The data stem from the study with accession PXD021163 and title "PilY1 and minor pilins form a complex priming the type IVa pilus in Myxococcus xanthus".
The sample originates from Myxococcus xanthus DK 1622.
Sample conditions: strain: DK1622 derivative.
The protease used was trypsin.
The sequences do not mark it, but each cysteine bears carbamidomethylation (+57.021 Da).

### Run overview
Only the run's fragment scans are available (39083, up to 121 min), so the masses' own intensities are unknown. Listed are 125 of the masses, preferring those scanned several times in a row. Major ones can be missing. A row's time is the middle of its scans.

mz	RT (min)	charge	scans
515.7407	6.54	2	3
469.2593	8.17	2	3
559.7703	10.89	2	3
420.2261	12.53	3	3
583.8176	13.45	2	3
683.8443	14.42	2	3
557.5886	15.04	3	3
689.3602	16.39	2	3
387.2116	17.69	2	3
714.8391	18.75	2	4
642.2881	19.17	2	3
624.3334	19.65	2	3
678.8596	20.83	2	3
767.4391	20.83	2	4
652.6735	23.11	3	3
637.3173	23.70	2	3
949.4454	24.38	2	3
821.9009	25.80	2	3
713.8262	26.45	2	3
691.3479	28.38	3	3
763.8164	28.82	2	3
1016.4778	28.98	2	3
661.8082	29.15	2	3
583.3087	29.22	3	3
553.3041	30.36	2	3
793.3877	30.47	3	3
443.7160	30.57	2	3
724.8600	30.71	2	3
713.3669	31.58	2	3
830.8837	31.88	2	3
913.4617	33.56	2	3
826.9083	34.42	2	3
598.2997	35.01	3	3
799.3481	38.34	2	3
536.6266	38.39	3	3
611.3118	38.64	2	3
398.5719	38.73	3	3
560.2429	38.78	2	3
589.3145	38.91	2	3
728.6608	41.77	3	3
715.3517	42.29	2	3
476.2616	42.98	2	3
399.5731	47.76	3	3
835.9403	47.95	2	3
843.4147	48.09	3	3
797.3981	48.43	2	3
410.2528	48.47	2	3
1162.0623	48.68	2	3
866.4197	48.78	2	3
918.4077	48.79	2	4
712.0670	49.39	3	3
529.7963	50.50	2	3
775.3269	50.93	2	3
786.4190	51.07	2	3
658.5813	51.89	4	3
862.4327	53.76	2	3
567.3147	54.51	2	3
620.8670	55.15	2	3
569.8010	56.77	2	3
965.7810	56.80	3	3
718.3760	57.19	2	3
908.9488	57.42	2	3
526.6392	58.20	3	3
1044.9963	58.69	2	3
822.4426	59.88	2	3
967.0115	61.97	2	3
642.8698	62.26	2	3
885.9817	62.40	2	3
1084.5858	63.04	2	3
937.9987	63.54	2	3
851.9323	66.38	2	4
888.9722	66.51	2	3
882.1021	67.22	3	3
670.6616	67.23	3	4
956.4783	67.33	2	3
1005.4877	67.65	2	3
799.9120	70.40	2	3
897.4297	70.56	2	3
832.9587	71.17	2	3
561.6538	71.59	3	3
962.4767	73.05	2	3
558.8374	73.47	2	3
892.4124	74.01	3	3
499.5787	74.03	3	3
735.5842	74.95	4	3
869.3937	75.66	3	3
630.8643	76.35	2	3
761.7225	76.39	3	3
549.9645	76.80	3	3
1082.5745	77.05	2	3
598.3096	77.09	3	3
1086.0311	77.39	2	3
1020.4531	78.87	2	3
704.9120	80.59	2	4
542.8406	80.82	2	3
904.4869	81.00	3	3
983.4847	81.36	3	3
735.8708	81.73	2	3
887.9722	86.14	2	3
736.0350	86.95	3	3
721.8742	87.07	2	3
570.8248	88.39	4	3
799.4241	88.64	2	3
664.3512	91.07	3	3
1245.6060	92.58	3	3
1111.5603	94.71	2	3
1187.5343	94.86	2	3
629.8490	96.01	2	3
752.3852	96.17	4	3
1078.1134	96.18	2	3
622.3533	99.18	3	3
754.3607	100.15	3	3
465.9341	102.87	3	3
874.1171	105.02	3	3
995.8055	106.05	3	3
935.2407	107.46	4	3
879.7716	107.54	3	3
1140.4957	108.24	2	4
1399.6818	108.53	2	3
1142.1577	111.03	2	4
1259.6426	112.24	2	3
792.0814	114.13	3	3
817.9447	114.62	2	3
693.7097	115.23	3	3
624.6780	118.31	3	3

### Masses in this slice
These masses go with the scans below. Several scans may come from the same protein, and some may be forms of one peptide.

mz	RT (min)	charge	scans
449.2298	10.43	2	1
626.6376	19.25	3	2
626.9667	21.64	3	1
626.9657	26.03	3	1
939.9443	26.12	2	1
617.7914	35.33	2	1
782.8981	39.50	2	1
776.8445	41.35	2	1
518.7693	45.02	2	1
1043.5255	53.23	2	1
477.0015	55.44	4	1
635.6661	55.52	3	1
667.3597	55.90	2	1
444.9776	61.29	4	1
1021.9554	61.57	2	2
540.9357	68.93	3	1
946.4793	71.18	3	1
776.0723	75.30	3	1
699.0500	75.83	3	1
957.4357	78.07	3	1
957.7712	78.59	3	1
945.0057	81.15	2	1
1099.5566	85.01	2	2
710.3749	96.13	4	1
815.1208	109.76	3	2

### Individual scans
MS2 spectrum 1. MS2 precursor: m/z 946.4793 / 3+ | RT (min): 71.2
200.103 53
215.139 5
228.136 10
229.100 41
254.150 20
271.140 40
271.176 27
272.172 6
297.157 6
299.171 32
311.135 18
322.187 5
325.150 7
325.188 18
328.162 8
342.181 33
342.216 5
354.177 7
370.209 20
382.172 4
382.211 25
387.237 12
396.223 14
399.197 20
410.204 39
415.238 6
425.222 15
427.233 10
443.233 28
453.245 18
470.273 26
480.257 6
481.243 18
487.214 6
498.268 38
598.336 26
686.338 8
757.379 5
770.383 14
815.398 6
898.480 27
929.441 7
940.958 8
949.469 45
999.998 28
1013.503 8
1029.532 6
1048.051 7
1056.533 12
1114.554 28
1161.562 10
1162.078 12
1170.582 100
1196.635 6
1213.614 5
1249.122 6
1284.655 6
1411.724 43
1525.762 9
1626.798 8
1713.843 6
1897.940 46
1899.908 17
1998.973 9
Rank 1: AQAAGVPMITPSSTNPTVTDKGDYIFR
P(correct): 0.99
Protein: Branched chain amino acid ABC transporter, periplasmic amino acid-binding protein (MXAN_6665, Q1CXU1)
Ions assigned:
* 200.103 = b2
* 215.139 = int IT
* 228.136 = int AGV
* 229.100 = int PM
* 254.150 = int GVP
* 271.140 = b3
* 299.171 = int AAGV
* 322.187 = y2
* 325.150 = b4-17
* 325.188 = int AGVP
* 328.162 = int QAAG
* 342.181 = b4
* 382.172 = b5-17
* 399.197 = b5
* 443.233 = int PMIT
* 470.273 = a6
* 480.257 = b6-18
* 481.243 = b6-17
* 487.214 = int PSSTN
* 498.268 = b6
* 598.336 = y4
* 770.383 = y6
* 898.480 = y7
* 940.958 = y17-17^2
* 949.469 = y17^2
* 999.998 = y18^2
* 1013.503 = y8
* 1056.533 = y19^2
* 1114.554 = y9
* 1162.078 = y21-17^2
* 1170.582 = y21^2
* 1213.614 = y10
* 1411.724 = y12
* 1525.762 = y13
* 1626.798 = y14
* 1713.843 = y15
* 1897.940 = y17
* 1998.973 = y18

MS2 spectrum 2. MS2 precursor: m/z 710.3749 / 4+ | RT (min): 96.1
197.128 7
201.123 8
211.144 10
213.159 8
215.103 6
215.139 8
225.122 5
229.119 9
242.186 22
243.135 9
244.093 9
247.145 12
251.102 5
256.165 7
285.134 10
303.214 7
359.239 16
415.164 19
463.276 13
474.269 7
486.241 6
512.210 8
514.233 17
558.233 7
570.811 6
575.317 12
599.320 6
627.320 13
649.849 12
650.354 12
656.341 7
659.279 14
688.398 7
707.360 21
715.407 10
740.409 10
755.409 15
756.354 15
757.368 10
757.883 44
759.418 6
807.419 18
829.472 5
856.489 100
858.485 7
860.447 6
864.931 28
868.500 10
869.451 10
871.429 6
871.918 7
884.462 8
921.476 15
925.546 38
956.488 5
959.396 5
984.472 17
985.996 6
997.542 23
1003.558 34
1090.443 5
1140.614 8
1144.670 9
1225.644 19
Rank 1: unknown
Several fragments fit a peptide of similar m/z: LKPGMEVLELDVTNSAHFPALTDALR (4+), giving b2 242.186, y3 359.239, y4 474.269, y5 575.317, b6 656.341, y6 688.398, b7 755.409, y8 856.489, b8 868.500, b9 997.542, y9 1003.558, y10 1140.614, b11 1225.644

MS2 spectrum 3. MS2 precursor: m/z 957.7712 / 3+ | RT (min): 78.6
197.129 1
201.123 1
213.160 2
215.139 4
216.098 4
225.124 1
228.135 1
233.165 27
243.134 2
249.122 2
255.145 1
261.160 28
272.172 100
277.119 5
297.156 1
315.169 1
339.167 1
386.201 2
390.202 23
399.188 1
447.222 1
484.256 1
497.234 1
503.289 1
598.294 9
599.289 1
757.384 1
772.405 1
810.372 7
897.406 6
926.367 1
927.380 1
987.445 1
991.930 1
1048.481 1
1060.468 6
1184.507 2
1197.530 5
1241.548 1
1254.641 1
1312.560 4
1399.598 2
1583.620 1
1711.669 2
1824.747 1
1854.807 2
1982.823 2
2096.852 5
Rank 1: LFELGGSAIEGSYFSN[Deamidated]HYSPDNPDPR as its M+1 isotope
P(correct): 0.90
Protein: Branched chain amino acid ABC transporter, periplasmic amino acid-binding protein (MXAN_6665, Q1CXU1)
Ions assigned:
* 215.139 = int EL-28
* 216.098 = int GSA
* 225.124 = int EL-18
* 228.135 = int LGG
* 233.165 = a2
* 243.134 = int EL
* 249.122 = int FE-28
* 255.145 = y2-17
* 261.160 = b2
* 272.172 = y2
* 277.119 = int FE
* 315.169 = int LGGS
* 390.202 = b3
* 447.222 = int FELG
* 484.256 = y4
* 503.289 = b4
* 598.294 = y5
* 757.384 = b8-18
* 810.372 = y7
* 897.406 = y8
* 927.380 = y16^2
* 987.445 = b18^2
* 1060.468 = y9
* 1184.507 = y22^2
* 1197.530 = y10
* 1312.560 = y11
* 1399.598 = y12
* 1982.823 = y17

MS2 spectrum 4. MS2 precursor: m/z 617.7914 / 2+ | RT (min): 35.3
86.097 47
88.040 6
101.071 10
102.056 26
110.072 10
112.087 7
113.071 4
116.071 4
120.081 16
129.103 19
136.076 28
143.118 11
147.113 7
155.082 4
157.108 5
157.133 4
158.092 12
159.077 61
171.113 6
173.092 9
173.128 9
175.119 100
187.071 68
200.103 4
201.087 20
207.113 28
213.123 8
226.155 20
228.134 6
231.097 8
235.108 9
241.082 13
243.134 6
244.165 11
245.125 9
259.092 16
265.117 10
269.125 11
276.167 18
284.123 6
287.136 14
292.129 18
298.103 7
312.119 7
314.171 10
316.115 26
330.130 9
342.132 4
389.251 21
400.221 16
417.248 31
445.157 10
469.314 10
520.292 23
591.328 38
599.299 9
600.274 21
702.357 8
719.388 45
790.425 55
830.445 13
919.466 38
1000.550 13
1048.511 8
Rank 1: DAEEAQAMLTR
P(correct): 0.99
Protein: dTTP/UTP pyrophosphatase (MXAN_2642, Q1D912)
Ions assigned:
* 86.097 = immonium L/I
* 88.040 = a1
* 101.071 = immonium Q
* 102.056 = immonium E
* 112.087 = immonium R-17
* 157.108 = y1-18
* 158.092 = y1-17
* 159.077 = a2
* 173.092 = int AE-28
* 175.119 = y1
* 187.071 = b2
* 200.103 = int AQ
* 201.087 = int AE
* 231.097 = int EE-28
* 241.082 = int EE-18
* 259.092 = int EE
* 276.167 = y2
* 298.103 = b3-18
* 312.119 = int AEE-18
* 316.115 = b3
* 330.130 = int AEE
* 389.251 = y3
* 445.157 = b4
* 520.292 = y4
* 591.328 = y5
* 702.357 = y6-17
* 719.388 = y6
* 790.425 = y7
* 919.466 = y8
* 1048.511 = y9

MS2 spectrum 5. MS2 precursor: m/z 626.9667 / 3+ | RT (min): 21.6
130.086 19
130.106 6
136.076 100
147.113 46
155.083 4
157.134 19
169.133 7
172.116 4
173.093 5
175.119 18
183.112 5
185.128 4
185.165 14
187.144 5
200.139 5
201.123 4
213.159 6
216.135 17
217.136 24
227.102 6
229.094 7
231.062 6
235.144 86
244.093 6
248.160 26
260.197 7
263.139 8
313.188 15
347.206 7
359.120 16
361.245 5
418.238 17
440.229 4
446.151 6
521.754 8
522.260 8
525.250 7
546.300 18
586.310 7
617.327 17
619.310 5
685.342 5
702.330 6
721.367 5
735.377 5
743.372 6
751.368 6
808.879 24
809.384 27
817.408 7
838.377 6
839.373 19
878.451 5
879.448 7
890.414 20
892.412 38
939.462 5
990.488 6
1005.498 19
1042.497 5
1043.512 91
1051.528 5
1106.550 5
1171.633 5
Rank 1: VYDN[Deamidated]QSKPEEAAQAATR
P(correct): 0.90
Also possible: VYDNQ[Deamidated]SKPEEAAQAATR - 0.05
Protein: Branched chain amino acid ABC transporter, periplasmic amino acid-binding protein (MXAN_6665, Q1CXU1)
Ions assigned for the first candidate:
* 136.076 = immonium Y
* 155.083 = int AT-18
* 173.093 = int AT
* 175.119 = y1
* 216.135 = int SK
* 227.102 = int PE
* 231.062 = int DN[Deamidated]
* 235.144 = a2
* 244.093 = int N[Deamidated]Q
* 263.139 = b2
* 313.188 = int SKP
* 347.206 = y3
* 359.120 = int DN[Deamidated]Q
* 418.238 = y4
* 446.151 = int DN[Deamidated]QS
* 522.260 = y10^2
* 546.300 = y5
* 586.310 = y11^2
* 685.342 = y13-17^2
* 751.368 = y14^2
* 808.879 = y15^2
* 809.384 = y15^2 iso1
* 817.408 = y8
* 890.414 = y16^2
* 1043.512 = y10

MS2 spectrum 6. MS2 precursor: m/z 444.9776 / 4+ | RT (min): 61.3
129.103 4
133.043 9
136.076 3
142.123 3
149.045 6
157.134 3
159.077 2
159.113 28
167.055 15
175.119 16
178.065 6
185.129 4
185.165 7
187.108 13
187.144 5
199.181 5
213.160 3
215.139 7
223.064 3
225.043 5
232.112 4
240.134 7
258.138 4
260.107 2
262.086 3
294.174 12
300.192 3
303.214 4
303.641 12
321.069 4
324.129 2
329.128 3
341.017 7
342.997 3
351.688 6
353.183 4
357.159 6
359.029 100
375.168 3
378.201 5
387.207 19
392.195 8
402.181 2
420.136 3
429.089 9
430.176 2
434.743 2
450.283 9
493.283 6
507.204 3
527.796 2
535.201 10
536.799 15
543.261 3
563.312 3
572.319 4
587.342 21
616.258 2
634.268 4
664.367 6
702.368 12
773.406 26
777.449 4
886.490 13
Rank 1: LTCCVASVIADHFKR
P(correct): 0.99
Protein: Peptidase, M20 (Glutamate carboxypeptidase) family (MXAN_0543, Q1DEW1)
Ions assigned:
* 133.043 = immonium C(cam)
* 157.134 = int IA-28
* 159.077 = int AS
* 159.113 = int SV-28
* 175.119 = y1
* 185.129 = int IA
* 185.165 = int VI-28
* 187.108 = int SV
* 187.144 = a2
* 213.160 = int VI
* 215.139 = b2
* 232.112 = int CV-28
* 260.107 = int CV
* 262.086 = int TC
* 294.174 = y4^2
* 300.192 = int SVI
* 303.214 = y2
* 321.069 = int CC
* 324.129 = int ADH
* 351.688 = y5^2
* 357.159 = b3-18
* 375.168 = b3
* 378.201 = y6-18^2
* 387.207 = y6^2
* 420.136 = int CCV
* 434.743 = y7-18^2
* 450.283 = y3
* 493.283 = y8^2
* 507.204 = a4
* 527.796 = y9-18^2
* 535.201 = b4
* 536.799 = y9^2
* 563.312 = y10-18^2
* 572.319 = y10^2
* 587.342 = y4
* 616.258 = b5-18
* 634.268 = b5
* 702.368 = y5
* 773.406 = y6
* 886.490 = y7

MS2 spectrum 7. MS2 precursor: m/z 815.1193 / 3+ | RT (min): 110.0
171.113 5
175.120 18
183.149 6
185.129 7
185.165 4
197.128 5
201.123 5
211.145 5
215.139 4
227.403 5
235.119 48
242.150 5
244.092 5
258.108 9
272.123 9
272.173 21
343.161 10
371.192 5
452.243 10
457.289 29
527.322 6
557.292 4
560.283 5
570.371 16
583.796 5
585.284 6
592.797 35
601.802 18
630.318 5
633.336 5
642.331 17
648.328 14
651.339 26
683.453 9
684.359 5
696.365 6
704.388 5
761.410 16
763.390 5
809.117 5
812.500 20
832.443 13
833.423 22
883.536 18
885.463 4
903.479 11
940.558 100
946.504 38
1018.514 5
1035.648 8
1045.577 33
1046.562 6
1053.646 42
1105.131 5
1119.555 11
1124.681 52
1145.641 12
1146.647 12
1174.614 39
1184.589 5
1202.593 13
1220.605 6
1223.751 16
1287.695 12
Rank 1: HPGAWVLAADTTVALGAELLGKPR
P(correct): 0.99
Protein: dTTP/UTP pyrophosphatase (MXAN_2642, Q1D912)
Ions assigned:
* 171.113 = int VA
* 175.120 = y1
* 185.129 = int LA
* 201.123 = int TV
* 235.119 = b2
* 242.150 = int ALG
* 258.108 = int AAD
* 272.173 = y2
* 371.192 = int LAAD
* 452.243 = b9^2
* 457.289 = y4
* 527.322 = y10^2
* 560.283 = b11^2
* 570.371 = y5
* 601.802 = b12-18^2
* 630.318 = b6-18
* 648.328 = b6
* 651.339 = b13-18^2
* 683.453 = y6
* 761.410 = b7
* 809.117 = p-18^3
* 812.500 = y7
* 832.443 = b8
* 883.536 = y8
* 885.463 = b9-18
* 903.479 = b9
* 940.558 = y9
* 1018.514 = b10
* 1053.646 = y10
* 1105.131 = y22^2
* 1119.555 = b11
* 1124.681 = y11
* 1202.593 = b12-18
* 1220.605 = b12
* 1223.751 = y12

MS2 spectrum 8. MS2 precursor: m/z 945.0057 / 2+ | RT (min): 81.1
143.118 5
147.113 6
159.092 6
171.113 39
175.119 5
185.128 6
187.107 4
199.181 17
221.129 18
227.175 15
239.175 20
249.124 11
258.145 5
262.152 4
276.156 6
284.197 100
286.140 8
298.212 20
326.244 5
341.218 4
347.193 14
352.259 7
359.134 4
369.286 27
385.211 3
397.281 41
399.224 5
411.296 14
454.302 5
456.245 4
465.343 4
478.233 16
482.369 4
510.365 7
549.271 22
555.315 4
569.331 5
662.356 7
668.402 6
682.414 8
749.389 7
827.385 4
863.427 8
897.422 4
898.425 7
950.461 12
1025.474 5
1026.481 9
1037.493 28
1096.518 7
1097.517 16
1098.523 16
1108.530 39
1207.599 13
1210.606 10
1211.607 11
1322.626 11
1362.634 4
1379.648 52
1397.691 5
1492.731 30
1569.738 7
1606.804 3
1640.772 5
Rank 1: VALILGDVASSNSLAMAEK
P(correct): 0.99
Protein: Branched chain amino acid ABC transporter, periplasmic amino acid-binding protein (MXAN_6665, Q1CXU1)
Ions assigned:
* 143.118 = a2
* 147.113 = y1
* 171.113 = b2
* 185.128 = int AL
* 199.181 = int LI-28
* 227.175 = int LI
* 258.145 = y2-18
* 276.156 = y2
* 284.197 = b3
* 286.140 = int LGD
* 298.212 = int ALI
* 347.193 = y3
* 369.286 = a4
* 385.211 = int LGDV
* 397.281 = b4
* 399.224 = int ILGD
* 411.296 = int ALIL
* 478.233 = y4
* 482.369 = a5
* 510.365 = b5
* 549.271 = y5
* 662.356 = y6
* 682.414 = b7
* 749.389 = y7
* 863.427 = y8
* 950.461 = y9
* 1037.493 = y10
* 1108.530 = y11
* 1207.599 = y12
* 1322.626 = y13
* 1379.648 = y14
* 1492.731 = y15

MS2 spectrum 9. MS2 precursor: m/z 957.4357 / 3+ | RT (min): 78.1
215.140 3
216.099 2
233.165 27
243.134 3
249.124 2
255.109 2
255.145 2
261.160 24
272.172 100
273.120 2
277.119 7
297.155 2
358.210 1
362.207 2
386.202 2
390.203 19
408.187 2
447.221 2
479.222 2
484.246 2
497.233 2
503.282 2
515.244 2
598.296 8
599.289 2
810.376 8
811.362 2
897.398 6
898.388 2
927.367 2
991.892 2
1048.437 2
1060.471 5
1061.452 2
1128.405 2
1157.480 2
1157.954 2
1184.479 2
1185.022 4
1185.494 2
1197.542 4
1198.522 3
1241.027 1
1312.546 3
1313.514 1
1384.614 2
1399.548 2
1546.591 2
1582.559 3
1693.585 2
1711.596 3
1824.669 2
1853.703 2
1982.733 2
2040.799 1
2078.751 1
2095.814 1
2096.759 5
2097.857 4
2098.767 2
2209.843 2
Rank 1: LFELGGSAIEGSYFSN[Deamidated]HYSPDNPDPR
P(correct): 0.90
Protein: Branched chain amino acid ABC transporter, periplasmic amino acid-binding protein (MXAN_6665, Q1CXU1)
Ions assigned:
* 215.140 = int EL-28
* 216.099 = int GSA
* 233.165 = a2
* 243.134 = int EL
* 249.124 = int FE-28
* 255.145 = y2-17
* 261.160 = b2
* 272.172 = y2
* 273.120 = int GGSA
* 277.119 = int FE
* 362.207 = a3
* 390.203 = b3
* 447.221 = int FELG
* 484.246 = y4
* 503.282 = b4
* 598.296 = y5
* 810.376 = y7
* 897.398 = y8
* 991.892 = y17^2
* 1048.437 = y18^2
* 1060.471 = y9
* 1185.022 = b22-18^2
* 1185.494 = b22-17^2
* 1197.542 = y10
* 1241.027 = y23^2
* 1312.546 = y11

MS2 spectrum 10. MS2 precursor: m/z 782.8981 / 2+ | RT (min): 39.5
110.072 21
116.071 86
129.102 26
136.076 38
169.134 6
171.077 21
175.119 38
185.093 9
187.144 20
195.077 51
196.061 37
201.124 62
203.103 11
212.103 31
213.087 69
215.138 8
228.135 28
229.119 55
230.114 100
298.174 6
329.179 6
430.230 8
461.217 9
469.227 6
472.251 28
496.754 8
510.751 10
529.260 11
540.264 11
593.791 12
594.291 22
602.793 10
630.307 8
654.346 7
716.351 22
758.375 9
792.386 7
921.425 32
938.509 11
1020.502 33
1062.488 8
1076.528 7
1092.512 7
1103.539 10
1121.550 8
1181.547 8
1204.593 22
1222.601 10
Rank 1: VEDGKTQYVTTINP
P(correct): 0.99
Protein: Branched chain amino acid ABC transporter, periplasmic amino acid-binding protein (MXAN_6665, Q1CXU1)
Ions assigned:
* 116.071 = y1
* 136.076 = immonium Y
* 185.093 = int TT-18
* 187.144 = int TI-28
* 201.124 = a2
* 203.103 = int TT
* 212.103 = y2-18
* 213.087 = y2-17
* 215.138 = int TI
* 228.135 = int IN
* 229.119 = b2
* 230.114 = y2
* 430.230 = int TTIN
* 461.217 = b8^2
* 510.751 = b9^2
* 529.260 = b5
* 602.793 = b11-18^2
* 630.307 = b6
* 716.351 = b13-18^2
* 758.375 = b7
* 921.425 = b8
* 1020.502 = b9
* 1103.539 = b10-18
* 1121.550 = b10
* 1204.593 = b11-18
* 1222.601 = b11

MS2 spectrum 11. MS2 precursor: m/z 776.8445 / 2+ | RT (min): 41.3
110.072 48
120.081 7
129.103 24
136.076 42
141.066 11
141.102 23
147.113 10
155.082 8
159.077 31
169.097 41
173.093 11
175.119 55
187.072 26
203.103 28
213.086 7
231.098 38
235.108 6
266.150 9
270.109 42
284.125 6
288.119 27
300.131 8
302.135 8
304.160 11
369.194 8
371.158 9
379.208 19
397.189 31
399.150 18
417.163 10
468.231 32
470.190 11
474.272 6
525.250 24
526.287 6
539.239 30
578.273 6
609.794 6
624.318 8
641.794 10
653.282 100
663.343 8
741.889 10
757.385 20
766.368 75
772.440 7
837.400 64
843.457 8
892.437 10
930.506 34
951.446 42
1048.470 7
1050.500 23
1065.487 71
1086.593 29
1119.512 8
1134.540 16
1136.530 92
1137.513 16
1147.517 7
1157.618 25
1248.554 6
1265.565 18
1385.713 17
Rank 1: unknown

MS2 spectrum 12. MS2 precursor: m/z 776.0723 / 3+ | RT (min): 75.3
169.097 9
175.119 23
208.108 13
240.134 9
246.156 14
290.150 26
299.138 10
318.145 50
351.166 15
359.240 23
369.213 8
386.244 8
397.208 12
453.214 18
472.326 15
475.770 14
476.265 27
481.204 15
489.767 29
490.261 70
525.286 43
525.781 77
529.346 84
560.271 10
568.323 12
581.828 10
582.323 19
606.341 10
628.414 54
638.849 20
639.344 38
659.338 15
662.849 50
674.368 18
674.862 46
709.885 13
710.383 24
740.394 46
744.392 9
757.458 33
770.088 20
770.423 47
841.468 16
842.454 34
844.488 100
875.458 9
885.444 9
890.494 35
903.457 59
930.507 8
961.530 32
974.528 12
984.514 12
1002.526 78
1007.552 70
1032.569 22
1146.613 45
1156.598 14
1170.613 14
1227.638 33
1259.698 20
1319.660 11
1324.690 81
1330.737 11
Rank 1: KSQPEGIYVPGYYSEVGIIAR
P(correct): 0.99
Protein: Branched chain amino acid ABC transporter, periplasmic amino acid-binding protein (MXAN_6665, Q1CXU1)
Ions assigned:
* 175.119 = y1
* 246.156 = y2
* 318.145 = int PGY
* 359.240 = y3
* 397.208 = int PEGI
* 472.326 = y4
* 529.346 = y5
* 560.271 = int PEGIY
* 628.414 = y6
* 659.338 = int PEGIYV
* 662.849 = y12^2
* 740.394 = b7
* 757.458 = y7
* 844.488 = y8
* 875.458 = a8
* 885.444 = b8-18
* 903.457 = b8
* 974.528 = a9
* 984.514 = b9-18
* 1002.526 = b9
* 1007.552 = y9
* 1156.598 = b11
* 1170.613 = y10
* 1227.638 = y11
* 1319.660 = b12
* 1324.690 = y12
Looks chimeric with: QPAAVHALAHAINAALGNTGTTVK (3+), giving y9 890.494, y10 961.530, y11 1032.569, y12 1146.613, y13 1259.698, y14 1330.737

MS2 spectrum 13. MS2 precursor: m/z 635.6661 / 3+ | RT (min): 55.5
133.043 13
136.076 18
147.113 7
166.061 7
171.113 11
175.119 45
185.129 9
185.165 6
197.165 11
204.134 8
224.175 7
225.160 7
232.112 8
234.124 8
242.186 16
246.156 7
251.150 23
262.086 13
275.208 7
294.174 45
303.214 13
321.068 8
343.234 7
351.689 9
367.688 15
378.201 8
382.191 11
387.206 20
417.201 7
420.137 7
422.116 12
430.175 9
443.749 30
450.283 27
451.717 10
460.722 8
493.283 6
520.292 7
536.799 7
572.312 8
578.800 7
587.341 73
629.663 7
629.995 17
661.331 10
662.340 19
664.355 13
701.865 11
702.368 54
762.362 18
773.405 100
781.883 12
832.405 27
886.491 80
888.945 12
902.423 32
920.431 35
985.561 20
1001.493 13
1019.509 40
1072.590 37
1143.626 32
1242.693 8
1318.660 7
Relative to scan 6, the neutral mass is about 128.10 Da heavier. Recurring here: that scan's y5, y5^2, y6, y6^2, y7, y8^2, y9^2 and y10^2. Moved by the same mass: scan 6's b2 to 343.234 (b3 here), b5 to 762.362 (b6 here).
Rank 1: KLTCCVASVIADHFKR
P(correct): 0.99
Protein: Peptidase, M20 (Glutamate carboxypeptidase) family (MXAN_0543, Q1DEW1)
Ions assigned:
* 133.043 = immonium C(cam)
* 171.113 = int VA
* 175.119 = y1
* 185.129 = int IA
* 224.175 = b2-18
* 225.160 = b2-17
* 242.186 = b2
* 262.086 = int TC
* 294.174 = y4^2
* 303.214 = y2
* 321.068 = int CC
* 343.234 = b3
* 351.689 = y5^2
* 378.201 = y6-18^2
* 387.206 = y6^2
* 417.201 = b7^2
* 420.137 = int CCV
* 422.116 = int TCC
* 443.749 = y7^2
* 450.283 = y3
* 451.717 = b8-18^2
* 460.722 = b8^2
* 493.283 = y8^2
* 536.799 = y9^2
* 572.312 = y10^2
* 587.341 = y4
* 629.663 = p-18^3
* 629.995 = p-17^3
* 701.865 = y12^2
* 702.368 = y5
* 762.362 = b6
* 773.405 = y6
* 781.883 = y13^2
* 832.405 = y14^2
* 886.491 = y7
* 888.945 = y15^2
* 902.423 = b8-18
* 920.431 = b8
* 985.561 = y8
* 1001.493 = b9-18
* 1019.509 = b9
* 1072.590 = y9
* 1143.626 = y10
* 1242.693 = y11
* 1318.660 = b12

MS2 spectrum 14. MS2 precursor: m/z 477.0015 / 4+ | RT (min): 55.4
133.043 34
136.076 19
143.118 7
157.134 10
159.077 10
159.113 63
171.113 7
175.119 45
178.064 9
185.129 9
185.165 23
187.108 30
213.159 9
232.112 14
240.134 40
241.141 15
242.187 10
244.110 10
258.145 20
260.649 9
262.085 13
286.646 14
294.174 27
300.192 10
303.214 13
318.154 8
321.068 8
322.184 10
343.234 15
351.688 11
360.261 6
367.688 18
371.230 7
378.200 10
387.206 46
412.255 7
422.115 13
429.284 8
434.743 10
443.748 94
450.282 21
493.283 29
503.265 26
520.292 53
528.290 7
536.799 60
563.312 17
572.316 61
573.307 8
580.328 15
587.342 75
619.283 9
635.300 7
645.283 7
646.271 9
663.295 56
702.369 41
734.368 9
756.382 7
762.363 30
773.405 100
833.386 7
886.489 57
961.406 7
Same neutral mass as scan 13, at another charge and at about the same time. Recurring here: that scan's y5^2, y6, y6^2, y7, y7^2, y8^2, y9^2 and y10^2.
Rank 1: KLTCCVASVIADHFKR
P(correct): 0.99
Protein: Peptidase, M20 (Glutamate carboxypeptidase) family (MXAN_0543, Q1DEW1)
Ions assigned:
* 133.043 = immonium C(cam)
* 143.118 = int VA-28
* 157.134 = int IA-28
* 159.077 = int AS
* 159.113 = int SV-28
* 171.113 = int VA
* 175.119 = y1
* 185.129 = int IA
* 185.165 = int VI-28
* 187.108 = int SV
* 213.159 = int VI
* 240.134 = int VAS-18
* 242.187 = b2
* 258.145 = int VAS
* 262.085 = int TC
* 294.174 = y4^2
* 300.192 = int SVI
* 303.214 = y2
* 321.068 = int CC
* 343.234 = b3
* 351.688 = y5^2
* 371.230 = int ASVI
* 378.200 = y6-18^2
* 387.206 = y6^2
* 422.115 = int TCC
* 434.743 = y7-18^2
* 443.748 = y7^2
* 450.282 = y3
* 493.283 = y8^2
* 503.265 = b4
* 528.290 = y9-17^2
* 536.799 = y9^2
* 563.312 = y10-18^2
* 572.316 = y10^2
* 587.342 = y4
* 635.300 = a5
* 645.283 = b5-18
* 646.271 = b5-17
* 663.295 = b5
* 702.369 = y5
* 734.368 = a6
* 756.382 = y6-17
* 762.363 = b6
* 773.405 = y6
* 886.489 = y7

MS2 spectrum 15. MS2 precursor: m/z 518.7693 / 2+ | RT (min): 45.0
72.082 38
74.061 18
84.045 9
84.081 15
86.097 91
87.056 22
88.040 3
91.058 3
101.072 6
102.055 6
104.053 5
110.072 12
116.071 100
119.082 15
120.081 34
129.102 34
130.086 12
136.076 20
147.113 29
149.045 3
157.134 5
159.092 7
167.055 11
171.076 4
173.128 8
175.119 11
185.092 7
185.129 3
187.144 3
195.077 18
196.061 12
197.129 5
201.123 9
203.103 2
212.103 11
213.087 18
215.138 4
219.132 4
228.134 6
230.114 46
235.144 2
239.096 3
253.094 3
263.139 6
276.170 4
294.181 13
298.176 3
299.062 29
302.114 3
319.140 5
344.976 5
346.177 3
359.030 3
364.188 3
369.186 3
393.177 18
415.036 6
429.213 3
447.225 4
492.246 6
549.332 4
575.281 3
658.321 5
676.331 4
Compared with scan 10, the neutral mass is about 528.26 Da lighter. Shared peaks include scan 10's y1. Moved by the same mass: scan 10's b7 to 230.114 (b2 here), b8 to 393.177 (b3 here), b9 to 492.246 (b4 here).
Rank 1: TQYVTTINP
P(correct): 0.99
Protein: Branched chain amino acid ABC transporter, periplasmic amino acid-binding protein (MXAN_6665, Q1CXU1)
Ions assigned:
* 72.082 = immonium V
* 74.061 = a1
* 84.045 = immonium Q-17
* 86.097 = immonium L/I
* 87.056 = immonium N
* 101.072 = immonium Q
* 116.071 = y1
* 136.076 = immonium Y
* 173.128 = int VT-28
* 185.092 = int TT-18
* 187.144 = int TI-28
* 197.129 = int TI-18
* 201.123 = int VT
* 203.103 = int TT
* 212.103 = b2-18
* 213.087 = b2-17
* 215.138 = int TI
* 228.134 = int IN
* 230.114 = b2
* 235.144 = int YV-28
* 263.139 = int YV
* 346.177 = int YVT-18
* 364.188 = int YVT
* 393.177 = b3
* 492.246 = b4
* 575.281 = b5-18
* 676.331 = b6-18

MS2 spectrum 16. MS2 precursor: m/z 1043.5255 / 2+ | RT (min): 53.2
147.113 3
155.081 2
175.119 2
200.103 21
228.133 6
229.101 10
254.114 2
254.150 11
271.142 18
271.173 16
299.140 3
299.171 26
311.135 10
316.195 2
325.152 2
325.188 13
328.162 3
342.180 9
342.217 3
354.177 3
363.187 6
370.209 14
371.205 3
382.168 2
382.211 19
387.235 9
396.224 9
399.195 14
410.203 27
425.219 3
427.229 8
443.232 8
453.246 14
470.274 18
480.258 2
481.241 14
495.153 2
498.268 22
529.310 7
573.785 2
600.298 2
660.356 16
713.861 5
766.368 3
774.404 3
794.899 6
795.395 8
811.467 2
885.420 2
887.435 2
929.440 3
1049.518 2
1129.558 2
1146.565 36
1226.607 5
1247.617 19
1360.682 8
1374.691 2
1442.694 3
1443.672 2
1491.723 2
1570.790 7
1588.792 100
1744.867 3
Against scan 1, this peptide measures about 751.38 Da lighter. Recurring here: that scan's b2, b3, b4, b5 and b6. Shifted by that mass, divided by the ion's charge: that scan's y12 to 660.356 (y6 here), y17 to 1146.565 (y11 here), y17^2 to 573.785 (y11^2 here), y18 to 1247.617 (y12 here), y21^2 to 794.899 (y15^2 here).
Rank 1: AQAAGVPMITPSSTNPTVTDK
P(correct): 0.99
Protein: Branched chain amino acid ABC transporter, periplasmic amino acid-binding protein (MXAN_6665, Q1CXU1)
Ions assigned:
* 147.113 = y1
* 200.103 = b2
* 228.133 = int AGV
* 229.101 = int PM
* 254.114 = b3-17
* 254.150 = int GVP
* 271.142 = b3
* 299.171 = int AAGV
* 325.152 = b4-17
* 325.188 = int AGVP
* 328.162 = int QAAG
* 342.180 = b4
* 363.187 = y3
* 371.205 = a5
* 382.168 = b5-17
* 399.195 = b5
* 443.232 = int PMIT
* 470.274 = a6
* 480.258 = b6-18
* 481.241 = b6-17
* 498.268 = b6
* 573.785 = y11^2
* 660.356 = y6
* 774.404 = y7
* 794.899 = y15^2
* 795.395 = y15^2 iso1
* 1049.518 = y10
* 1129.558 = y11-17
* 1146.565 = y11
* 1247.617 = y12
* 1360.682 = y13
* 1491.723 = y14
* 1570.790 = y15-18
* 1588.792 = y15
* 1744.867 = y17

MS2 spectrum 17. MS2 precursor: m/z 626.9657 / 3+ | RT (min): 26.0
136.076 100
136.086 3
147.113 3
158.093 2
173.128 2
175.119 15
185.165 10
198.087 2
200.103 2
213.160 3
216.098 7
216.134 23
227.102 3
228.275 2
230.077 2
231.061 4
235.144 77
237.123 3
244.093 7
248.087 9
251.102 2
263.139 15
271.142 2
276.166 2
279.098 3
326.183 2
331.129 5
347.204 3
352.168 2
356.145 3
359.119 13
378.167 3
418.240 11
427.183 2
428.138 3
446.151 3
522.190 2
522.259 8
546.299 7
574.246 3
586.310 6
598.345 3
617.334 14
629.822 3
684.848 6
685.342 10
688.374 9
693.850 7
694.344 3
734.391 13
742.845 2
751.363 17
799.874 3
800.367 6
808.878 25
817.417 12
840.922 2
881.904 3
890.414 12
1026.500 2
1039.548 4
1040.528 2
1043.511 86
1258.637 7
Same precursor as scan 5, but 4 min later. Recurring here: that scan's y5, y8, y10, y10^2, y11^2, y14^2, y15^2 and y16^2.
Rank 1: VYDN[Deamidated]QSKPEEAAQAATR
P(correct): 0.95
Also possible: VYDNQ[Deamidated]SKPEEAAQAATR - 0.05
Protein: Branched chain amino acid ABC transporter, periplasmic amino acid-binding protein (MXAN_6665, Q1CXU1)
Ions assigned for the first candidate:
* 136.076 = immonium Y
* 158.093 = y1-17
* 175.119 = y1
* 198.087 = int QS-18
* 200.103 = int AQ
* 216.098 = int QS
* 216.134 = int SK
* 227.102 = int PE
* 231.061 = int DN[Deamidated]
* 235.144 = a2
* 244.093 = int N[Deamidated]Q
* 251.102 = int YD-28
* 263.139 = b2
* 271.142 = int AAQ
* 276.166 = y2
* 279.098 = int YD
* 347.204 = y3
* 356.145 = int PEE
* 359.119 = int DN[Deamidated]Q
* 378.167 = b3
* 418.240 = y4
* 427.183 = int PEEA
* 446.151 = int DN[Deamidated]QS
* 522.259 = y10^2
* 546.299 = y5
* 586.310 = y11^2
* 617.334 = y6
* 629.822 = y12^2
* 684.848 = y13-18^2
* 685.342 = y13-17^2
* 688.374 = y7
* 693.850 = y13^2
* 742.845 = y14-17^2
* 751.363 = y14^2
* 799.874 = y15-18^2
* 800.367 = y15-17^2
* 808.878 = y15^2
* 817.417 = y8
* 881.904 = y16-17^2
* 890.414 = y16^2
* 1043.511 = y10
* 1258.637 = y12

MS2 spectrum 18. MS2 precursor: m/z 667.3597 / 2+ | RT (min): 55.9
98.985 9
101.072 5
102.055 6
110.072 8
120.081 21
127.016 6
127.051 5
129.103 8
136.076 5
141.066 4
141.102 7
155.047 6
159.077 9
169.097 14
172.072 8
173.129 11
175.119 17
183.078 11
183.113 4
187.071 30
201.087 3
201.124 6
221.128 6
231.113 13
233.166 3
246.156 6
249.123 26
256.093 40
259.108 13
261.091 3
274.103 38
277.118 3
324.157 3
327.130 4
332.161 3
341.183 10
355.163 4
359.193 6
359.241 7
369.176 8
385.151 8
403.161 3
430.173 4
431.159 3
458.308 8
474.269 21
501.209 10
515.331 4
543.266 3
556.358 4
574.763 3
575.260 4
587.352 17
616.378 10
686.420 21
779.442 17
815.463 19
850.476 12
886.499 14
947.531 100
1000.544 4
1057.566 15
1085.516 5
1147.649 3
Rank 1: GESLPAYTLQVR
P(correct): 0.99
Protein: Uncharacterized protein (MXAN_5697, Q1D0I8)
Ions assigned:
* 101.072 = immonium Q
* 102.055 = immonium E
* 136.076 = immonium Y
* 141.102 = int PA-28
* 159.077 = a2
* 169.097 = int PA
* 173.129 = int SL-28
* 175.119 = y1
* 183.113 = int SL-18
* 187.071 = b2
* 201.124 = int SL
* 256.093 = b3-18
* 274.103 = b3
* 332.161 = int PAY
* 369.176 = b4-18
* 474.269 = y8^2
* 515.331 = y4
* 616.378 = y5
* 779.442 = y6
* 850.476 = y7
* 947.531 = y8
* 1147.649 = y10
Looks chimeric with: EFGNAEVEVLAR (2+), giving y2 246.156, b2 277.118, y3 359.241, y4 458.308, y5 587.352, y6 686.420, y7 815.463, y8 886.499, y9 1000.544, y10 1057.566

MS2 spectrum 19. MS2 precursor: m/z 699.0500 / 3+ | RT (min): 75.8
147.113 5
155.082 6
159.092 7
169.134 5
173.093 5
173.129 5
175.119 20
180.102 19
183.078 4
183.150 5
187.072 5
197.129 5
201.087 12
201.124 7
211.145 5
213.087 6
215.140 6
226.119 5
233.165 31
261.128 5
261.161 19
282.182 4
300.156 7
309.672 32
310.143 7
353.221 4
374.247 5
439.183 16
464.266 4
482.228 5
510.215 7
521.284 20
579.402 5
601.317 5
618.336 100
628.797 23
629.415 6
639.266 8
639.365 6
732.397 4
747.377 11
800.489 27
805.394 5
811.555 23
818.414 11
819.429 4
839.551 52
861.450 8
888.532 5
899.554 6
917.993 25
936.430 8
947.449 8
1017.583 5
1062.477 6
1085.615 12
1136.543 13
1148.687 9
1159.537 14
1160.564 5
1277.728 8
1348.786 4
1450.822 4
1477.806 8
Rank 1: FLLVRPIPPDEAEPGAAFR
P(correct): 0.99
Protein: Uncharacterized protein (MXAN_5697, Q1D0I8)
Ions assigned:
* 155.082 = int PG
* 173.093 = int EA-28
* 175.119 = y1
* 183.078 = int EA-18
* 183.150 = int PI-28
* 201.087 = int EA
* 211.145 = int PI
* 213.087 = int PD
* 226.119 = int PGA
* 233.165 = a2
* 261.161 = b2
* 309.672 = y6^2
* 374.247 = b3
* 439.183 = int PPDE
* 464.266 = y4
* 521.284 = y5
* 601.317 = y6-17
* 618.336 = y6
* 628.797 = y12^2
* 629.415 = b5
* 639.266 = int PPDEAE
* 639.365 = b11^2
* 747.377 = y7
* 811.555 = a7
* 818.414 = y8
* 839.551 = b7
* 861.450 = y16^2
* 917.993 = y17^2
* 947.449 = y9
* 1062.477 = y10
* 1148.687 = b10
* 1159.537 = y11
* 1277.728 = b11
* 1477.806 = b13

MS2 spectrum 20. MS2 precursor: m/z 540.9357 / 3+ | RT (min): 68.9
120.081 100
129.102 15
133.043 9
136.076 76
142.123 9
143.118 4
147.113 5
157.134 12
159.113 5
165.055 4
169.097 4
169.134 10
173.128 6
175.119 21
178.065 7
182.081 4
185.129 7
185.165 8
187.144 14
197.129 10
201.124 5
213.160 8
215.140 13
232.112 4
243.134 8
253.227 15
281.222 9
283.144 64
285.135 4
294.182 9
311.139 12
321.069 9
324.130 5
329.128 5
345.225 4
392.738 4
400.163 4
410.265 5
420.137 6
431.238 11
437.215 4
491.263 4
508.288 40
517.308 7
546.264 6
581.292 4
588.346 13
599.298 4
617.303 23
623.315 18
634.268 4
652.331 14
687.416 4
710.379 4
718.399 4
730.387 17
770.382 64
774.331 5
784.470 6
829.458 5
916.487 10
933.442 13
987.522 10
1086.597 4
Compared with scan 6, the neutral mass is about 156.10 Da lighter. Recurring here: that scan's b2 and b5. Shifted by that mass: scan 6's y2 to 147.113 (y1 here), y3 to 294.182 (y2 here), y4 to 431.238 (y3 here), y5 to 546.264 (y4 here), y6 to 617.303 (y5 here).
Rank 1: LTCCVASVIADHFK
P(correct): 0.99
Protein: Peptidase, M20 (Glutamate carboxypeptidase) family (MXAN_0543, Q1DEW1)
Ions assigned:
* 120.081 = immonium F
* 129.102 = y1-18
* 133.043 = immonium C(cam)
* 147.113 = y1
* 187.144 = a2
* 197.129 = b2-18
* 215.140 = b2
* 294.182 = y2
* 324.130 = int ADH
* 400.163 = int DHF
* 420.137 = int CCV
* 431.238 = y3
* 437.215 = int IADH
* 546.264 = y4
* 599.298 = y5-18
* 617.303 = y5
* 634.268 = b5
* 730.387 = y6
* 774.331 = b7-18
* 829.458 = y7
* 916.487 = y8
* 987.522 = y9
* 1086.597 = y10
Looks chimeric with: FYFDYGLR (2+), giving y1 175.119, b2 311.139, y3 345.225, y4 508.288, y5 623.315, y6 770.382, y7 933.442

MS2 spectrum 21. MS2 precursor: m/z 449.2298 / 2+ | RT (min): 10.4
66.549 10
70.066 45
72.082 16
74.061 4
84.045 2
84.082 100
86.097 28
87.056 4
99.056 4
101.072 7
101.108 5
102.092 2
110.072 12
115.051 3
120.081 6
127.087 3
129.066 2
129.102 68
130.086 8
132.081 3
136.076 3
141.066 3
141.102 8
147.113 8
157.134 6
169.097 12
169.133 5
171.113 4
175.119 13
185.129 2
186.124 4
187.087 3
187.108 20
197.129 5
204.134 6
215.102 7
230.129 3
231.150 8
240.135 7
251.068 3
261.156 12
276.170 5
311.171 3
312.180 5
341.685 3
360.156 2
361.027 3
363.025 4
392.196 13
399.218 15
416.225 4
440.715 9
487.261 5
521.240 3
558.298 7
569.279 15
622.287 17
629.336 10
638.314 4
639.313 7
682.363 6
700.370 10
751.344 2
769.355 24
Rank 1: KFTEMGGK
P(correct): 0.99
Protein: Branched chain amino acid ABC transporter, periplasmic amino acid-binding protein (MXAN_6665, Q1CXU1)
Ions assigned:
* 74.061 = immonium T
* 84.045 = immonium E-18
* 84.082 = immonium K-17
* 101.108 = a1
* 120.081 = immonium F
* 129.102 = y1-18
* 130.086 = y1-17
* 147.113 = y1
* 186.124 = y2-18
* 187.108 = y2-17
* 204.134 = y2
* 261.156 = y3
* 276.170 = b2
* 392.196 = y4
* 440.715 = p-17^2
* 521.240 = y5
* 622.287 = y6
* 751.344 = b7
* 769.355 = y7

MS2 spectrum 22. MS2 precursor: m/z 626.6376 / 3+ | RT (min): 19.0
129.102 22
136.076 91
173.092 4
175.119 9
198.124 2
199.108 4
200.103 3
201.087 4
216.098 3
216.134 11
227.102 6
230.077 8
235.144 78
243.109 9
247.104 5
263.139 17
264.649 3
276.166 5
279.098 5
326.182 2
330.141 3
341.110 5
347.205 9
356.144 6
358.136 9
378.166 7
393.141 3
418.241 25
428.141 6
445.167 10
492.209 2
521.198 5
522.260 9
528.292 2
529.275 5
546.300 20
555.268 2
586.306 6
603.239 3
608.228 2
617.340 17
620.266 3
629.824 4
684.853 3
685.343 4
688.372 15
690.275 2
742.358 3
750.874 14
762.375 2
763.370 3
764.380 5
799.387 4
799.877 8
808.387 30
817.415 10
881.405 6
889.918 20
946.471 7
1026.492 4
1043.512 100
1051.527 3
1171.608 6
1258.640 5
Relative to scan 17, this peptide measures about 0.98 Da lighter. The peaks in common include scan 17's y6, y7, y8, y10, y10^2, y11^2, y12 and y12^2. Shifted by that mass, divided by the ion's charge: that scan's y14^2 to 750.874, y15^2 to 808.387, y16^2 to 889.918.
Rank 1: VYDNQSKPEEAAQAATR
P(correct): 0.99
Protein: Branched chain amino acid ABC transporter, periplasmic amino acid-binding protein (MXAN_6665, Q1CXU1)
Ions assigned:
* 136.076 = immonium Y
* 173.092 = int AT
* 175.119 = y1
* 198.124 = int SK-18
* 199.108 = int PE-28
* 200.103 = int AQ
* 201.087 = int EA
* 216.098 = int QS
* 216.134 = int SK
* 227.102 = int PE
* 230.077 = int DN
* 235.144 = a2
* 243.109 = int NQ
* 263.139 = b2
* 264.649 = y5-18^2
* 276.166 = y2
* 279.098 = int YD
* 330.141 = int NQS
* 347.205 = y3
* 356.144 = int PEE
* 358.136 = int DNQ
* 378.166 = b3
* 393.141 = int YDN
* 418.241 = y4
* 445.167 = int DNQS
* 492.209 = b4
* 521.198 = int YDNQ
* 522.260 = y10^2
* 528.292 = y5-18
* 529.275 = y5-17
* 546.300 = y5
* 586.306 = y11^2
* 603.239 = b5-17
* 617.340 = y6
* 620.266 = b5
* 629.824 = y12^2
* 684.853 = y13-18^2
* 685.343 = y13-17^2
* 688.372 = y7
* 690.275 = b6-17
* 742.358 = y14-17^2
* 750.874 = y14^2
* 799.387 = y15-18^2
* 799.877 = y15-17^2
* 808.387 = y15^2
* 817.415 = y8
* 881.405 = y16-17^2
* 889.918 = y16^2
* 1026.492 = y10-17
* 1043.512 = y10
* 1171.608 = y11
* 1258.640 = y12

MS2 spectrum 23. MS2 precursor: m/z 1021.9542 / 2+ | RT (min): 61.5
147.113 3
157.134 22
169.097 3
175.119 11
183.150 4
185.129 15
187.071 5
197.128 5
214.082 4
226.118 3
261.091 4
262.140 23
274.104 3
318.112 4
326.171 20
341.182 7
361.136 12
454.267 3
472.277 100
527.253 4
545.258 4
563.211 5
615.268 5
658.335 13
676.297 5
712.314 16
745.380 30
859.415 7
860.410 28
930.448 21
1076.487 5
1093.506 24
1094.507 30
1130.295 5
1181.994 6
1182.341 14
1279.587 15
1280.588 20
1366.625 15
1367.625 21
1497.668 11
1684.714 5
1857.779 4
Rank 1: ALSSGEMSWYANSGEPLDK as its M+1 isotope
P(correct): 0.70
Also possible: something unlisted - 0.30
Protein: dTTP/UTP pyrophosphatase (MXAN_2642, Q1D912), if the peptide is right
Ions assigned:
* 147.113 = y1
* 157.134 = a2
* 185.129 = b2
* 187.071 = int GE
* 261.091 = int EM
* 262.140 = y2
* 274.104 = int SGE
* 318.112 = int GEM
* 326.171 = int PLD
* 341.182 = b4-18
* 361.136 = int SSGE
* 454.267 = y4-18
* 472.277 = y4
* 527.253 = b6-18
* 545.258 = b6
* 658.335 = y6
* 676.297 = b7
* 745.380 = y7
* 859.415 = y8
* 930.448 = y9
* 1076.487 = y10-17
* 1093.506 = y10
* 1094.507 = y10 iso1
* 1279.587 = y11
* 1280.588 = y11 iso1
* 1366.625 = y12
* 1367.625 = y12 iso1
* 1497.668 = y13
* 1857.779 = y17

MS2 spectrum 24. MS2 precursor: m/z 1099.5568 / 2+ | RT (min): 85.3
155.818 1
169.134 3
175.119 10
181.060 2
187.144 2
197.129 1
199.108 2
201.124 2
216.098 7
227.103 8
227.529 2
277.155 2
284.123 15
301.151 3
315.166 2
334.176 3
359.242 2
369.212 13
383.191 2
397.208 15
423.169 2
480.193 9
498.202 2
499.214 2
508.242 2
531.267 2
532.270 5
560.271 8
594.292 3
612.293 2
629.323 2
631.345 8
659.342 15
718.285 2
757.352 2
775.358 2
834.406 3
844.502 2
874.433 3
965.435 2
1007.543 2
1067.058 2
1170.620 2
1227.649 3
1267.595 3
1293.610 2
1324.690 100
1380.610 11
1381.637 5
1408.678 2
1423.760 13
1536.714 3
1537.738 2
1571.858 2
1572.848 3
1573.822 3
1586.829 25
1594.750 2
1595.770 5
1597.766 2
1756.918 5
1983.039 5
Against scan 12, the neutral mass is about 128.10 Da lighter. The peaks in common include that scan's y1, y3, y8, y9, y10, y11 and y12. Moved by the same mass: that scan's b7 to 612.293 (b6 here), b8 to 775.358 (b7 here), b9 to 874.433 (b8 here).
Rank 1: SQPEGIYVPGYYSEVGIIAR
P(correct): 0.99
Protein: Branched chain amino acid ABC transporter, periplasmic amino acid-binding protein (MXAN_6665, Q1CXU1)
Ions assigned:
* 169.134 = int VP-28
* 175.119 = y1
* 197.129 = int VP
* 199.108 = int PE-28
* 216.098 = b2
* 227.103 = int PE
* 277.155 = int IY
* 284.123 = int PEG
* 334.176 = int GIY
* 359.242 = y3
* 397.208 = int PEGI
* 499.214 = b5
* 560.271 = int PEGIY
* 594.292 = b6-18
* 612.293 = b6
* 659.342 = int PEGIYV
* 757.352 = b7-18
* 775.358 = b7
* 844.502 = y8
* 874.433 = b8
* 1007.543 = y9
* 1170.620 = y10
* 1227.649 = y11
* 1324.690 = y12
* 1423.760 = y13
* 1586.829 = y14
* 1756.918 = y16
* 1983.039 = y18

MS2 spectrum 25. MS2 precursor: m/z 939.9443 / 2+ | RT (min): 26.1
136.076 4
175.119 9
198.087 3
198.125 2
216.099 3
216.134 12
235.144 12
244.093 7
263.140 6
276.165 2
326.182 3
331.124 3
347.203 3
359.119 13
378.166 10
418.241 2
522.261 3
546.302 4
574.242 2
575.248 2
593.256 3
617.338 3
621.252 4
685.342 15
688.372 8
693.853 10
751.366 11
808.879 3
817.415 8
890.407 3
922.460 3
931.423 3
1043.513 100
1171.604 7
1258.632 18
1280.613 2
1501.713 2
The same neutral mass as scan 17, at another charge and at about the same time. Recurring here: scan 17's y8, y10, y10^2, y12, y13^2, y14^2, y15^2 and y16^2.
Rank 1: VYDN[Deamidated]QSKPEEAAQAATR
P(correct): 0.98
Protein: Branched chain amino acid ABC transporter, periplasmic amino acid-binding protein (MXAN_6665, Q1CXU1)
Ions assigned:
* 136.076 = immonium Y
* 175.119 = y1
* 198.087 = int QS-18
* 198.125 = int SK-18
* 216.099 = int QS
* 216.134 = int SK
* 235.144 = a2
* 244.093 = int N[Deamidated]Q
* 263.140 = b2
* 276.165 = y2
* 331.124 = int N[Deamidated]QS
* 347.203 = y3
* 359.119 = int DN[Deamidated]Q
* 378.166 = b3
* 418.241 = y4
* 522.261 = y10^2
* 546.302 = y5
* 593.256 = a5
* 617.338 = y6
* 621.252 = b5
* 685.342 = y13-17^2
* 688.372 = y7
* 693.853 = y13^2
* 751.366 = y14^2
* 808.879 = y15^2
* 817.415 = y8
* 890.407 = y16^2
* 931.423 = p-17^2
* 1043.513 = y10
* 1171.604 = y11
* 1258.632 = y12
* 1501.713 = y14

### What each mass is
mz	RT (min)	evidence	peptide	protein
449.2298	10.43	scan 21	KFTEMGGK	Branched chain amino acid ABC transporter, periplasmic amino acid-binding protein (Q1CXU1)
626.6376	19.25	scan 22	VYDNQSKPEEAAQAATR	Branched chain amino acid ABC transporter, periplasmic amino acid-binding protein (Q1CXU1)
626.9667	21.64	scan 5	VYDN[Deamidated]QSKPEEAAQAATR (site uncertain)	Branched chain amino acid ABC transporter, periplasmic amino acid-binding protein (Q1CXU1)
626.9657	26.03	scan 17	VYDN[Deamidated]QSKPEEAAQAATR (site uncertain)	Branched chain amino acid ABC transporter, periplasmic amino acid-binding protein (Q1CXU1)
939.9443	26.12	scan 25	VYDN[Deamidated]QSKPEEAAQAATR	Branched chain amino acid ABC transporter, periplasmic amino acid-binding protein (Q1CXU1)
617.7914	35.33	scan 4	DAEEAQAMLTR	MXAN_2642
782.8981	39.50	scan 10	VEDGKTQYVTTINP	Branched chain amino acid ABC transporter, periplasmic amino acid-binding protein (Q1CXU1)
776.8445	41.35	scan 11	unassigned	-
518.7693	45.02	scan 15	TQYVTTINP	Branched chain amino acid ABC transporter, periplasmic amino acid-binding protein (Q1CXU1)
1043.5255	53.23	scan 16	AQAAGVPMITPSSTNPTVTDK	Branched chain amino acid ABC transporter, periplasmic amino acid-binding protein (Q1CXU1)
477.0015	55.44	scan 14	KLTCCVASVIADHFKR	Peptidase, M20 (Glutamate carboxypeptidase) family (Q1DEW1)
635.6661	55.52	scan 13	KLTCCVASVIADHFKR	Peptidase, M20 (Glutamate carboxypeptidase) family (Q1DEW1)
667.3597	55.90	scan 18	GESLPAYTLQVR	Uncharacterized protein (Q1D0I8)
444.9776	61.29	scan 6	LTCCVASVIADHFKR	Peptidase, M20 (Glutamate carboxypeptidase) family (Q1DEW1)
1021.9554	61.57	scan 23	ALSSGEMSWYANSGEPLDK as its M+1 isotope (uncertain)	MXAN_2642, if the peptide is right
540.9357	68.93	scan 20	LTCCVASVIADHFK	Peptidase, M20 (Glutamate carboxypeptidase) family (Q1DEW1)
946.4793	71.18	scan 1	AQAAGVPMITPSSTNPTVTDKGDYIFR	Branched chain amino acid ABC transporter, periplasmic amino acid-binding protein (Q1CXU1)
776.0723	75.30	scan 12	KSQPEGIYVPGYYSEVGIIAR	Branched chain amino acid ABC transporter, periplasmic amino acid-binding protein (Q1CXU1)
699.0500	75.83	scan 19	FLLVRPIPPDEAEPGAAFR	Uncharacterized protein (Q1D0I8)
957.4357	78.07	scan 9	LFELGGSAIEGSYFSN[Deamidated]HYSPDNPDPR	Branched chain amino acid ABC transporter, periplasmic amino acid-binding protein (Q1CXU1)
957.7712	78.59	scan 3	LFELGGSAIEGSYFSN[Deamidated]HYSPDNPDPR as its M+1 isotope	Branched chain amino acid ABC transporter, periplasmic amino acid-binding protein (Q1CXU1)
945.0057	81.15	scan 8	VALILGDVASSNSLAMAEK	Branched chain amino acid ABC transporter, periplasmic amino acid-binding protein (Q1CXU1)
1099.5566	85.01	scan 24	SQPEGIYVPGYYSEVGIIAR	Branched chain amino acid ABC transporter, periplasmic amino acid-binding protein (Q1CXU1)
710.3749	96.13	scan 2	unassigned	-
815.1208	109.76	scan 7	HPGAWVLAADTTVALGAELLGKPR	MXAN_2642

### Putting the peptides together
- Scans 1, 3, 5, 8, 9, 10, 12, 15, 16, 17, 21, 22, 24 and 25: 10 peptides of Branched chain amino acid ABC transporter, periplasmic amino acid-binding protein (MXAN_6665, Q1CXU1). These scans cover residues 98-114, 121-166, 212-219, 242-262, 284-309 and 388-401 of its 401 residues.
- Scans 4 and 7: 2 peptides of dTTP/UTP pyrophosphatase (MXAN_2642, Q1D912). These scans cover residues 64-98 of its 196 residues. Scan 23 may belong here too.
- Scans 6, 13, 14 and 20: 3 peptides of Peptidase, M20 (Glutamate carboxypeptidase) family (MXAN_0543, Q1DEW1). These scans cover residues 511-526 of its 526 residues.
- Scans 18 and 19: 2 peptides of Uncharacterized protein (MXAN_5697, Q1D0I8). These scans cover residues 152-163 and 219-237 of its 259 residues.